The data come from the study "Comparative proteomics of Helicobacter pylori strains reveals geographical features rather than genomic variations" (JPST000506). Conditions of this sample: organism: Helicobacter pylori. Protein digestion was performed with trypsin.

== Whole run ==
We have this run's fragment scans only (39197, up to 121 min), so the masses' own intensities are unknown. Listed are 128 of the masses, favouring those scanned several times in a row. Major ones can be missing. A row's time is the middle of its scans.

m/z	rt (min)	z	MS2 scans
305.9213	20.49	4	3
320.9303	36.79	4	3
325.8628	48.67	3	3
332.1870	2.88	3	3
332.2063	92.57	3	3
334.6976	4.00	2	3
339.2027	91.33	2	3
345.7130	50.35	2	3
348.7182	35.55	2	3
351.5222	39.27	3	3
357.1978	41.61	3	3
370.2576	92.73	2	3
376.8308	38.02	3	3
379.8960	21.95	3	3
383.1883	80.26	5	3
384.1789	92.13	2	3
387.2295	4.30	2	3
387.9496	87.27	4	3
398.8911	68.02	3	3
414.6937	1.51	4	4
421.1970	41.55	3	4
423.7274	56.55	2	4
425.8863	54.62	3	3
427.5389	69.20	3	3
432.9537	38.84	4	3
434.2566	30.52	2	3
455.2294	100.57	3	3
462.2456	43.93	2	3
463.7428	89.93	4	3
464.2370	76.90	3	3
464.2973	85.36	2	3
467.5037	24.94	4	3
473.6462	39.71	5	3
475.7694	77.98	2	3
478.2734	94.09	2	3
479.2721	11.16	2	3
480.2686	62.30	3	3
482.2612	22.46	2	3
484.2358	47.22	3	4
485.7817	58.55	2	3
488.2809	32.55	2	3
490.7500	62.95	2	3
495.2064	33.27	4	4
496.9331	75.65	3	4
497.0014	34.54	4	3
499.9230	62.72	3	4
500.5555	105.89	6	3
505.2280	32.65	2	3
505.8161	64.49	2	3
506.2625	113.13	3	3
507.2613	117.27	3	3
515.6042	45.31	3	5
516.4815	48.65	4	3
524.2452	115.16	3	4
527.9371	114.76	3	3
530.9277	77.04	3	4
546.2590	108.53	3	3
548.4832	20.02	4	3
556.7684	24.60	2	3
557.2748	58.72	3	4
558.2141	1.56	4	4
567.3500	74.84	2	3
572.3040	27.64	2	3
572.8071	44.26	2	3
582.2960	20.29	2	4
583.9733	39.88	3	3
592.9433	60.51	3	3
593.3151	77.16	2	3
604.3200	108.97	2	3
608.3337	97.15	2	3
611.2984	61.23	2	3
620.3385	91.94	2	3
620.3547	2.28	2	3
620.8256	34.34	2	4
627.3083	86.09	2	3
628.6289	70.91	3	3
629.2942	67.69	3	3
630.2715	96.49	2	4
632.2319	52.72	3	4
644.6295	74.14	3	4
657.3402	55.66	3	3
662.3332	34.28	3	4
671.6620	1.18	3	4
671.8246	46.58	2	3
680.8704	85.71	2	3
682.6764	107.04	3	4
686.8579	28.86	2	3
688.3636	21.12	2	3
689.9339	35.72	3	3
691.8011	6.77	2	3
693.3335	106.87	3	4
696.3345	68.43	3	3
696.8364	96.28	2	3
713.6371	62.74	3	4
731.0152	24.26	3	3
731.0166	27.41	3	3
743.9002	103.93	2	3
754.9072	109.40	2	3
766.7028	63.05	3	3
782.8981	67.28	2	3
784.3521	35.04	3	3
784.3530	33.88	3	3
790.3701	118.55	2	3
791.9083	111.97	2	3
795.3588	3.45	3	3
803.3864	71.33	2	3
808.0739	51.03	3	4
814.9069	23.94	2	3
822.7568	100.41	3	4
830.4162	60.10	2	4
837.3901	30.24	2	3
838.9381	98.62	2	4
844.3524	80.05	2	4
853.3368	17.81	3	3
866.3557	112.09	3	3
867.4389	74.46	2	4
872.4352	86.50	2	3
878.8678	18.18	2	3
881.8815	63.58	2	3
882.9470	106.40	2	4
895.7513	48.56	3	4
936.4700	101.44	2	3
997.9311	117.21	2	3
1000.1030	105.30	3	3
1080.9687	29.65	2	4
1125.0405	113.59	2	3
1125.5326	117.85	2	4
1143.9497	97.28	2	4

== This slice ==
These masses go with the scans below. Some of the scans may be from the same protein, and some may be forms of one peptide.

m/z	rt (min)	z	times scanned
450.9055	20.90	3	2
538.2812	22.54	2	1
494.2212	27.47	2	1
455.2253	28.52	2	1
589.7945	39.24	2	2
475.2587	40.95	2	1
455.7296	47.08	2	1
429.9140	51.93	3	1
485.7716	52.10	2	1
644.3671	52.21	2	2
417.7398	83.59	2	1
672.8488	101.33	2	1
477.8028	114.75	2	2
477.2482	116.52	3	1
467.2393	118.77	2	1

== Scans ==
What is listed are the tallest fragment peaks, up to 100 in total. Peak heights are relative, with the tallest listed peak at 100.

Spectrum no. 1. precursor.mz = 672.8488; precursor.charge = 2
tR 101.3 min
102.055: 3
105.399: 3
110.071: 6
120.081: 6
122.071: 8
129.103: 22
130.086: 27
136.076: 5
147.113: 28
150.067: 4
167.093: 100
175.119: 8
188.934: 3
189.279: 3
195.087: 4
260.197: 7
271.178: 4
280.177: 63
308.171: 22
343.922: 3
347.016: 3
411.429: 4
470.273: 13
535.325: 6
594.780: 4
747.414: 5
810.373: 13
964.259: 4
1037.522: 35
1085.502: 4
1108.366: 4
Call: (+57.02)-HISNTAEFGAIK (confidence 25%) or H(+57.02)ISNTAEFGAIK (confidence 15%) or none of these (confidence 60%)
Interpreted peaks, assuming the first: {"immonium E": 102.055, "immonium H": 110.071, "immonium F": 120.081, "y1-H2O": 129.103, "y1-NH3": 130.086, "y1": 147.113, "a1": 167.093, "b1": 195.087, "y2": 260.197, "a2": 280.177, "b2": 308.171, "y5": 535.325, "b7": 810.373, "y10": 1037.522, "b10": 1085.502}

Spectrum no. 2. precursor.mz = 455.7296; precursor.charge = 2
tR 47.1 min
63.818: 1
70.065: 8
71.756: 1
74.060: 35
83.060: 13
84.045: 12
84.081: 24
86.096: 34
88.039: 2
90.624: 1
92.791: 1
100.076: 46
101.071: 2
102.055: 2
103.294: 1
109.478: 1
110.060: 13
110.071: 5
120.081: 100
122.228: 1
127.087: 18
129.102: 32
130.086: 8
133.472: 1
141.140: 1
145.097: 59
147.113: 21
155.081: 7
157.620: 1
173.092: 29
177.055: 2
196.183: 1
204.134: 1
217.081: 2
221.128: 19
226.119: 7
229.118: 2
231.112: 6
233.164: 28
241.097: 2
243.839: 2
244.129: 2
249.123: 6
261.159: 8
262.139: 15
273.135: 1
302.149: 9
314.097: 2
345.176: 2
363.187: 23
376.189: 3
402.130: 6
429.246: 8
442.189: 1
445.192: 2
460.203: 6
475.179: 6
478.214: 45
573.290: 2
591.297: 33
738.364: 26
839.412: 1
Call: ATFIDTDK (confidence 99%)
Interpreted peaks: {"immonium T": 74.060, "immonium K-NH3": 84.081, "immonium L/I": 86.096, "immonium D": 88.039, "immonium F": 120.081, "y1-H2O": 129.102, "y1-NH3": 130.086, "a2": 145.097, "y1": 147.113, "b2-H2O": 155.081, "b2": 173.092, "int DT": 217.081, "int TF-CO": 221.128, "int ID": 229.118, "int TF-H2O": 231.112, "int FI-CO": 233.164, "y2-H2O": 244.129, "int TF": 249.123, "int FI": 261.159, "y2": 262.139, "b3-H2O": 302.149, "y3-H2O": 345.176, "y3": 363.187, "int IDTD": 445.192, "y4-H2O": 460.203, "y4": 478.214, "y5-H2O": 573.290, "y5": 591.297, "y6": 738.364, "y7": 839.412}

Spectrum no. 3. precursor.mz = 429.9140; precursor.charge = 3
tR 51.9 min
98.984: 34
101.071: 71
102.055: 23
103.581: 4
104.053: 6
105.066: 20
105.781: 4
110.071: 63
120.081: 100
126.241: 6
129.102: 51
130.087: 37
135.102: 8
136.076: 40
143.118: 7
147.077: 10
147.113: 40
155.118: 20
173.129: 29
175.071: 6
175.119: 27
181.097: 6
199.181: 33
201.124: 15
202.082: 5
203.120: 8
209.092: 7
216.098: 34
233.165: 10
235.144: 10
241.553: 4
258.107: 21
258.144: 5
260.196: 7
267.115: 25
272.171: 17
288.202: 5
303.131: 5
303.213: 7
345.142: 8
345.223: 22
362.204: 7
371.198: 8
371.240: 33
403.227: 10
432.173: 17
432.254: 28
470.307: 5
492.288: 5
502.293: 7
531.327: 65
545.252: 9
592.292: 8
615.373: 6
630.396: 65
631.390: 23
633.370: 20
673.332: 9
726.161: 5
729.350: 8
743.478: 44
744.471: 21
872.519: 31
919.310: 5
Call: ISSQELVVERK (confidence 99%)
Interpreted peaks: {"immonium Q": 101.071, "immonium E": 102.055, "y1-H2O": 129.102, "y1-NH3": 130.087, "y1": 147.113, "a2": 173.129, "b2": 201.124, "int SSQ": 303.131, "y2": 303.213, "int SQE": 345.142, "int SSQE": 432.173, "y3": 432.254, "y8-NH3²⁺": 492.288, "y4": 531.327, "b5": 545.252, "y5": 630.396, "y6": 743.478, "y7": 872.519}

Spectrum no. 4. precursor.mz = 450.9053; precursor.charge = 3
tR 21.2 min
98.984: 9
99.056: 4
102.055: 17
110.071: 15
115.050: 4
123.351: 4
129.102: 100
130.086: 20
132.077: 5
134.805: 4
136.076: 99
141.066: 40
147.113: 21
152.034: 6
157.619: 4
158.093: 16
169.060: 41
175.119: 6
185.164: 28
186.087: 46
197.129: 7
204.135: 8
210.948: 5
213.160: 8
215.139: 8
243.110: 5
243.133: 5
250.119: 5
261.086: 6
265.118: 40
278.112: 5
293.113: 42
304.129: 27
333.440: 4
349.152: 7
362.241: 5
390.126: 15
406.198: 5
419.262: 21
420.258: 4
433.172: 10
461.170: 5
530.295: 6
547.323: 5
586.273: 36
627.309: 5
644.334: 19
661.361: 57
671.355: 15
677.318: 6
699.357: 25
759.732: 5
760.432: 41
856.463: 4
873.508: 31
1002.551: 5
Call: ANYELVNQGSKK (confidence 99%)
Interpreted peaks: {"immonium E": 102.055, "y1-H2O": 129.102, "y1-NH3": 130.086, "immonium Y": 136.076, "y1": 147.113, "a2": 158.093, "b2-NH3": 169.060, "int LV-CO": 185.164, "b2": 186.087, "int LV": 213.160, "int EL-CO": 215.139, "int NQ": 243.110, "int EL": 243.133, "int NY-CO": 250.119, "int YE-CO": 265.118, "int NY": 278.112, "int YE": 293.113, "b3": 349.152, "y3": 362.241, "int YEL": 406.198, "y4": 419.262, "b4-NH3": 461.170, "y5-NH3": 530.295, "y5": 547.323, "y6-NH3": 644.334, "y6": 661.361, "y7": 760.432, "y8": 873.508, "y9": 1002.551}

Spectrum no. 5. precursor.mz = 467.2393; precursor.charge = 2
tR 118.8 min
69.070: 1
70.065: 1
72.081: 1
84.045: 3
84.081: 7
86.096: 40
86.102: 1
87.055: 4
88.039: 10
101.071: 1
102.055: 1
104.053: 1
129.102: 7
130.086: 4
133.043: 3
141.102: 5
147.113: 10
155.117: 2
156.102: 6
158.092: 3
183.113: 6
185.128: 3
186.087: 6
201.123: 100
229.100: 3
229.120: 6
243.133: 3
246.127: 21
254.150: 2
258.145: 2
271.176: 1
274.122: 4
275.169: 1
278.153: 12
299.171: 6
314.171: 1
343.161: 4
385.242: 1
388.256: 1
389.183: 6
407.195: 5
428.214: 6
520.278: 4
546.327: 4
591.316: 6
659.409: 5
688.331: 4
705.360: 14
Call: DINALEMK (confidence 99%)
Interpreted peaks: {"immonium E-H2O": 84.045, "immonium K-NH3": 84.081, "immonium L/I": 86.096, "immonium N": 87.055, "a1": 88.039, "immonium E": 102.055, "immonium M": 104.053, "y1-H2O": 129.102, "y1-NH3": 130.086, "y1": 147.113, "int NA-CO": 158.092, "int AL": 185.128, "int NA": 186.087, "a2": 201.123, "b2": 229.120, "int LE": 243.133, "y2": 278.153, "int INA": 299.171, "int ALE": 314.171, "b3": 343.161, "y3-H2O": 389.183, "y3": 407.195, "int NALE": 428.214, "y4": 520.278, "y5": 591.316, "y6-NH3": 688.331, "y6": 705.360}

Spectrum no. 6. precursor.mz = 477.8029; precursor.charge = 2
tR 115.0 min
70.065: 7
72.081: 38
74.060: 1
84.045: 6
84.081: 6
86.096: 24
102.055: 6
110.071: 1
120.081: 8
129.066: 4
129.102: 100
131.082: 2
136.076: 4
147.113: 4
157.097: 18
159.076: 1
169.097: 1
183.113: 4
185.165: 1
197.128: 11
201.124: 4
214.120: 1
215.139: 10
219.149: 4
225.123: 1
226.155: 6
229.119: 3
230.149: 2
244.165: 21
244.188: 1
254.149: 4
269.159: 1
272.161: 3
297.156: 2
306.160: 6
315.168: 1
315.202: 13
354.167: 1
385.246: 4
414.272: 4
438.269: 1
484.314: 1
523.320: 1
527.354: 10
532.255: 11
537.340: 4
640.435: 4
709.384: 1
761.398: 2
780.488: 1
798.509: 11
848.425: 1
Call: GVGTILVAPK (confidence 99%)
Interpreted peaks: {"immonium P": 70.065, "immonium V": 72.081, "immonium T": 74.060, "immonium K-NH3": 84.081, "immonium L/I": 86.096, "a2": 129.102, "int GT-CO": 131.082, "y1": 147.113, "b2": 157.097, "int GT": 159.076, "int AP": 169.097, "int TI-H2O": 197.128, "b3": 214.120, "int TI": 215.139, "y2-H2O": 226.155, "y2": 244.165, "int GTI-H2O": 254.149, "int GTI": 272.161, "b4-H2O": 297.156, "b4": 315.168, "y3": 315.202, "int GTIL": 385.246, "y4": 414.272, "b6-H2O": 523.320, "y5": 527.354, "y6": 640.435, "y8": 798.509}

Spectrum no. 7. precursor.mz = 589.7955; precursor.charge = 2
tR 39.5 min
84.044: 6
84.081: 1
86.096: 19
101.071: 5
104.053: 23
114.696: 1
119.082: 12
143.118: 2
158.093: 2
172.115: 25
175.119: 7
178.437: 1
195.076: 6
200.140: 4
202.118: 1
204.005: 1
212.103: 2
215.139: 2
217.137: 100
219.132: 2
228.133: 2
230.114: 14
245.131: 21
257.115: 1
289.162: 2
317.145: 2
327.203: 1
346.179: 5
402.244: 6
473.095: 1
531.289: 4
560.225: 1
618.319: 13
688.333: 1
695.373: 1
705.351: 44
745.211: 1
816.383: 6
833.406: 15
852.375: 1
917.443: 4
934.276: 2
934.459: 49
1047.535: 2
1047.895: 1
Call: MITQSSELNR (confidence 99%)
Interpreted peaks: {"immonium E-H2O": 84.044, "immonium L/I": 86.096, "immonium Q": 101.071, "immonium M": 104.053, "y1-NH3": 158.093, "y1": 175.119, "int LN-CO": 200.140, "int TQ-CO": 202.118, "int TQ-H2O": 212.103, "int IT": 215.139, "a2": 217.137, "int LN": 228.133, "int TQ": 230.114, "b2": 245.131, "y2": 289.162, "int TQS": 317.145, "b3": 346.179, "y3": 402.244, "y4": 531.289, "y5": 618.319, "y6-NH3": 688.333, "y6": 705.351, "y7-NH3": 816.383, "y7": 833.406, "y8-NH3": 917.443, "y8": 934.459, "y9": 1047.535}

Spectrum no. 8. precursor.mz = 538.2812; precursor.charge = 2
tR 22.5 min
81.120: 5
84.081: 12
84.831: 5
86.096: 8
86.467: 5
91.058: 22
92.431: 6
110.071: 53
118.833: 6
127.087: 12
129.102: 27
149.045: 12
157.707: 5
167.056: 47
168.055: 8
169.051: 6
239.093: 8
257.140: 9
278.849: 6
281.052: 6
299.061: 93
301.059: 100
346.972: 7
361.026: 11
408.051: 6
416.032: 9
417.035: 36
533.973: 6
Call: none found

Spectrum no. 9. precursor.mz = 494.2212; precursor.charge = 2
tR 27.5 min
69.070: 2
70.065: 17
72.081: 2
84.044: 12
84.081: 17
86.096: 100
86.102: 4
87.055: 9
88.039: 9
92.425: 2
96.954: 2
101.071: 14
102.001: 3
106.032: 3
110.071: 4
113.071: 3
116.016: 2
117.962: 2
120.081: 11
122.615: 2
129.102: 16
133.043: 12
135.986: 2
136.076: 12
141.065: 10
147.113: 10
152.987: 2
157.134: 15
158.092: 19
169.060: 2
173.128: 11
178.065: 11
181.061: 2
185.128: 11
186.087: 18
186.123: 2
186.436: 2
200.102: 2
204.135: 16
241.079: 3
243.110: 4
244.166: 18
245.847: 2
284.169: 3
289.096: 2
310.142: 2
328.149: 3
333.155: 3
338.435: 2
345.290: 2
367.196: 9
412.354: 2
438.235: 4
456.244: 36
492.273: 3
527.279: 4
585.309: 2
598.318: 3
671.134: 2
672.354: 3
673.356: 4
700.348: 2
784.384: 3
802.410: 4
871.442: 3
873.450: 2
Call: C(+57.02)QNFAYGK (confidence 99%)
Interpreted peaks: {"immonium Q-NH3": 84.044, "immonium K-NH3": 84.081, "immonium N": 87.055, "immonium Q": 101.071, "immonium F": 120.081, "y1-H2O": 129.102, "a1": 133.043, "immonium Y": 136.076, "y1": 147.113, "y2-H2O": 186.123, "y2": 204.135, "b2": 289.096, "y3": 367.196, "y4": 438.235, "y5": 585.309}

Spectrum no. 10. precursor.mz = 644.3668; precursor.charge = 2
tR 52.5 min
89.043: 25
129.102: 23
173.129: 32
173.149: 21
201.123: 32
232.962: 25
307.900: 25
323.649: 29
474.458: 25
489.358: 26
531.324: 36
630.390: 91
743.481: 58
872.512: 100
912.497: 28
The same neutral mass as scan 3, at another charge. Shared peaks include that scan's b2, y4, y5, y6 and y7.
Call: ISSQELVVERK (confidence 99%)
Interpreted peaks: {"y1-H2O": 129.102, "a2": 173.129, "b2": 201.123, "y4": 531.324, "y5": 630.390, "y6": 743.481, "y7": 872.512}

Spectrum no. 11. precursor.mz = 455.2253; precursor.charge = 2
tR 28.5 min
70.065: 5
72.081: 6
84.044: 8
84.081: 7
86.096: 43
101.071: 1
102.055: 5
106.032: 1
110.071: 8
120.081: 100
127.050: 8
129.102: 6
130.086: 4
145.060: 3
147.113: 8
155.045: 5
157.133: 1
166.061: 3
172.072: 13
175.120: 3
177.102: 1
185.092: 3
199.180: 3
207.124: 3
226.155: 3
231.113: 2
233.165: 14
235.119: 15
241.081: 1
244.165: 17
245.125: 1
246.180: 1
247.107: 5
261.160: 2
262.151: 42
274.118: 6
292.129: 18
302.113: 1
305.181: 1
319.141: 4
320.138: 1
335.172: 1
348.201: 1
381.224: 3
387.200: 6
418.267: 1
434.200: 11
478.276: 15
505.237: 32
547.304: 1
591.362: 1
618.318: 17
Call: SGFIAGDSR (confidence 99%)
Interpreted peaks: {"immonium L/I": 86.096, "immonium F": 120.081, "b2-H2O": 127.050, "b2": 145.060, "y1": 175.120, "int FI-CO": 233.165, "y2-NH3": 245.125, "int FI": 261.160, "y2": 262.151, "b3-H2O": 274.118, "b3": 292.129, "b4-H2O": 387.200, "y4": 434.200, "y5": 505.237, "y6": 618.318}
Another precursor seems to contribute: GNFIPHPK [z=2] - y1 147.113, b2 172.072, y2 244.165, b3 319.141, y3 381.224, y4 478.276, y5 591.362

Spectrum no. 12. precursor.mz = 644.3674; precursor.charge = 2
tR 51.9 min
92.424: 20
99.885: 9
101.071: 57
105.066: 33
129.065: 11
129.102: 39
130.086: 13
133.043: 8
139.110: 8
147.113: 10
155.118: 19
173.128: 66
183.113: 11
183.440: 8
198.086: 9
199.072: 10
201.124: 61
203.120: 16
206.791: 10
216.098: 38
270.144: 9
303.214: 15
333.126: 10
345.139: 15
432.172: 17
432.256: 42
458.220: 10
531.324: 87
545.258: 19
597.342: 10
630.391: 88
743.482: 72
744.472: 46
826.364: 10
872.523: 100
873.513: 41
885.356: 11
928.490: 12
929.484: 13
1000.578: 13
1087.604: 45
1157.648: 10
Same neutral mass as scan 3, in a different charge state and at about the same time. Shared peaks include scan 3's b5, y1, y2, y3, y4, y5, y6 and y7.
Call: ISSQELVVERK (confidence 99%)
Interpreted peaks: {"immonium Q": 101.071, "y1-H2O": 129.102, "y1-NH3": 130.086, "y1": 147.113, "a2": 173.128, "b2-H2O": 183.113, "int SQ-H2O": 198.086, "b2": 201.124, "int SQ": 216.098, "b3-H2O": 270.144, "y2": 303.214, "int SQE": 345.139, "int SSQE": 432.172, "y3": 432.256, "y4": 531.324, "b5": 545.258, "y5": 630.391, "y6": 743.482, "y7": 872.523, "y8": 1000.578, "y9": 1087.604}

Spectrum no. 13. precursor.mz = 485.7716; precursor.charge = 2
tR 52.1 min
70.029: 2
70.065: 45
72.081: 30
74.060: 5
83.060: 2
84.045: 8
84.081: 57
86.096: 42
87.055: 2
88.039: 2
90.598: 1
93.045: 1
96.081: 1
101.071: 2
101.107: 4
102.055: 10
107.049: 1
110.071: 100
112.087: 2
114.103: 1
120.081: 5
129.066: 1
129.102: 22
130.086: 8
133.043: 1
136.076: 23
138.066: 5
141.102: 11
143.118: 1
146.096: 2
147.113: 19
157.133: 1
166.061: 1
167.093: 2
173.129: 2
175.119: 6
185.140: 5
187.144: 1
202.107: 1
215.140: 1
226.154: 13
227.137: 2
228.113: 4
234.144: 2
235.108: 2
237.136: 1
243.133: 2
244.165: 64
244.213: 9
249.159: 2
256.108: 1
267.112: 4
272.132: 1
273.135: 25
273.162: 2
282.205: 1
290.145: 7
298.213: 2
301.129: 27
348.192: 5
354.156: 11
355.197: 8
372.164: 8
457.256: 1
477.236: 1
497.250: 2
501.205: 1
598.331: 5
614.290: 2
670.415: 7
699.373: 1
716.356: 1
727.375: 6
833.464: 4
Call: HYAILEPK (confidence 50%) or HYALLEPK (confidence 50%)
Interpreted peaks, assuming the first: {"immonium P": 70.065, "immonium E-H2O": 84.045, "immonium K-NH3": 84.081, "immonium L/I": 86.096, "immonium K": 101.107, "immonium E": 102.055, "immonium H": 110.071, "y1-H2O": 129.102, "y1-NH3": 130.086, "immonium Y": 136.076, "y1": 147.113, "y2-H2O": 226.154, "y2-NH3": 227.137, "int YA": 235.108, "b4²⁺": 243.133, "y2": 244.165, "a2": 273.135, "int AIL": 298.213, "b2": 301.129, "int YAI": 348.192, "b3-H2O": 354.156, "y3-H2O": 355.197, "b3": 372.164, "b5": 598.331, "y6": 670.415, "b6": 727.375, "y7": 833.464}

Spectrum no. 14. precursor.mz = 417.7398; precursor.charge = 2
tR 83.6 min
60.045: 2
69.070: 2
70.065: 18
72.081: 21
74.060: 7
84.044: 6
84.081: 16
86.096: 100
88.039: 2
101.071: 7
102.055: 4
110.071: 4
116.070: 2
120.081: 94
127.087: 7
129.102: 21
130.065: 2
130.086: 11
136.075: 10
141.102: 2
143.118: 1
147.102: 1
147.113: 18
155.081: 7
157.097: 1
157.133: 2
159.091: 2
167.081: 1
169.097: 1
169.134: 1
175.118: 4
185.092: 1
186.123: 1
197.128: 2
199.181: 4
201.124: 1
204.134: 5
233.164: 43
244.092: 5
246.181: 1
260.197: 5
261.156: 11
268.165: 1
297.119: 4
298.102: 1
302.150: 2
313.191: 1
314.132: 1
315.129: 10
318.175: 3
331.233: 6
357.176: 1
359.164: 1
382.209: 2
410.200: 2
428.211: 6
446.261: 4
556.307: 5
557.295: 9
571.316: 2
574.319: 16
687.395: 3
Call: FIQDALK (confidence 99%)
Interpreted peaks: {"immonium Q-NH3": 84.044, "immonium K-NH3": 84.081, "immonium L/I": 86.096, "immonium D": 88.039, "immonium Q": 101.071, "immonium F": 120.081, "y1-H2O": 129.102, "y1-NH3": 130.086, "y1": 147.113, "a2": 233.164, "int QD": 244.092, "y2": 260.197, "b2": 261.156, "int QDA": 315.129, "y3": 331.233, "int IQD": 357.176, "int IQDA": 428.211, "y4": 446.261, "y5-H2O": 556.307, "y5-NH3": 557.295, "y5": 574.319, "y6": 687.395}

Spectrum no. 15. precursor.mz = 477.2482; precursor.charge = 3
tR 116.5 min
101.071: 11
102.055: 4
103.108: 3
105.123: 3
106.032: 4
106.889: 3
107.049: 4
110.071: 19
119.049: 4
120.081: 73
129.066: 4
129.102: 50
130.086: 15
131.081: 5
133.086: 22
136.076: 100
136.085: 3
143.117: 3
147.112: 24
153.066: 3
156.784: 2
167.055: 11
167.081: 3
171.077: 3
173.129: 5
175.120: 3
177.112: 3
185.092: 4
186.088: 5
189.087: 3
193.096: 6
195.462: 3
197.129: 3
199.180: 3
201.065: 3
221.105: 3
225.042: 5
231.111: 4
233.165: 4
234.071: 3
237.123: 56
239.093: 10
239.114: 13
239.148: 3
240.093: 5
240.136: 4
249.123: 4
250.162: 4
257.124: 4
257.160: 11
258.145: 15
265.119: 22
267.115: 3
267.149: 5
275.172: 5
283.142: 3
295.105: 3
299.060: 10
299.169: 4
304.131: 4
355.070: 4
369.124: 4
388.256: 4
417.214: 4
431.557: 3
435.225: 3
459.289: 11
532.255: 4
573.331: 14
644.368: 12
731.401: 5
Call: TYLGYTSANAIQK (confidence 99%)
Interpreted peaks: {"immonium Q": 101.071, "y1-H2O": 129.102, "y1-NH3": 130.086, "immonium Y": 136.076, "y1": 147.112, "int TS-H2O": 171.077, "int AN": 186.088, "int TS": 189.087, "a2": 237.123, "int ANA": 257.124, "y2-H2O": 257.160, "y2-NH3": 258.145, "b2": 265.119, "y2": 275.172, "int NAI": 299.169, "y3": 388.256, "b4-H2O": 417.214, "b4": 435.225, "y4": 459.289, "y5": 573.331, "y6": 644.368, "y7": 731.401}

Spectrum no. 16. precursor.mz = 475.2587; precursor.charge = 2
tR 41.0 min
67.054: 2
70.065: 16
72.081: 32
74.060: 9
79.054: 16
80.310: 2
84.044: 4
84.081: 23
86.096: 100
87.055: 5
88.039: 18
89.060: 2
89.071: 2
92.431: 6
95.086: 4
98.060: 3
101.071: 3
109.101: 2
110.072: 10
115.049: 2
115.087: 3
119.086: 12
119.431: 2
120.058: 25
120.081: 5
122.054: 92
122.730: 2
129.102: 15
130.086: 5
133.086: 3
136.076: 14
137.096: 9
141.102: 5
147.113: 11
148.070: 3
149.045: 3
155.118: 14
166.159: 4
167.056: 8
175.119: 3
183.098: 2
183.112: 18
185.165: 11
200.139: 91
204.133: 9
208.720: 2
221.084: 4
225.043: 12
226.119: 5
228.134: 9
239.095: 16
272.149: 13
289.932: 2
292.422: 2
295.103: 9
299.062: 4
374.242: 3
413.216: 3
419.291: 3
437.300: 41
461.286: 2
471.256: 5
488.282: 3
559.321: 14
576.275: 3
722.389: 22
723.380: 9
Call: NIYANNLK (confidence 98%)
Interpreted peaks: {"immonium K-NH3": 84.081, "immonium L/I": 86.096, "a1": 87.055, "y1-H2O": 129.102, "y1-NH3": 130.086, "immonium Y": 136.076, "y1": 147.113, "a2": 200.139, "b2": 228.134, "y3": 374.242, "int ANNL": 413.216, "y4-NH3": 471.256, "y4": 488.282, "y5": 559.321, "b5": 576.275, "y6": 722.389}

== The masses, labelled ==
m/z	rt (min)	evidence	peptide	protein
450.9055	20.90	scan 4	ANYELVNQGSKK	DUF4006 family protein (A0A438ZKM8)
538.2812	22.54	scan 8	unlabelled	-
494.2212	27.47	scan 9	C(+57.02)QNFAYGK	Molybdopterin biosynthesis protein (A0A238GVI4)
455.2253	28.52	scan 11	SGFIAGDSR	a variant or close relative of Succinyldiaminopimelate transaminase (A0A7K1P1V2)
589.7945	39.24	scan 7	MITQSSELNR	Phosphoesterase (A0ABD6QVG0)
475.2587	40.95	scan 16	NIYANNLK	Succinyldiaminopimelate transaminase (A0A7K1P1V2)
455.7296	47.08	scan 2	ATFIDTDK	Uncharacterized protein (A0A1V3AXA3)
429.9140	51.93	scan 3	ISSQELVVERK	Polymer-forming cytoskeletal family protein (A0A2T6VND7)
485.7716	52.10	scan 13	HYAILEPK (I or L uncertain)	Phosphoesterase (A0ABD6QVG0)
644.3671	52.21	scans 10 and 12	ISSQELVVERK	Polymer-forming cytoskeletal family protein (A0A2T6VND7)
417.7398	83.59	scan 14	FIQDALK	Succinyldiaminopimelate transaminase (A0A7K1P1V2)
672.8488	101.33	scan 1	(+57.02)-HISNTAEFGAIK (only a guess)	ilvC, if the peptide is right
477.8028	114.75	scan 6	GVGTILVAPK	ilvC
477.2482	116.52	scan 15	TYLGYTSANAIQK	Succinyldiaminopimelate transaminase (A0A7K1P1V2)
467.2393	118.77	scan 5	DINALEMK	DUF4006 family protein (A0A438ZKM8)

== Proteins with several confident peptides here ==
- Scans 4 and 5: 2 peptides of DUF4006 family protein (EC574_03585, A0A438ZKM8). These scans cover residues 44-51 and 57-68 of its 68 residues.
- Scans 7 and 13: 2 peptides of Phosphoesterase (B0X56_07360, A0ABD6QVG0). These scans cover residues 129-136 and 170-179 of its 348 residues.
- Scans 11, 14, 15 and 16: 4 peptides of Succinyldiaminopimelate transaminase (F7218_07455, A0A7K1P1V2) or of its close relatives.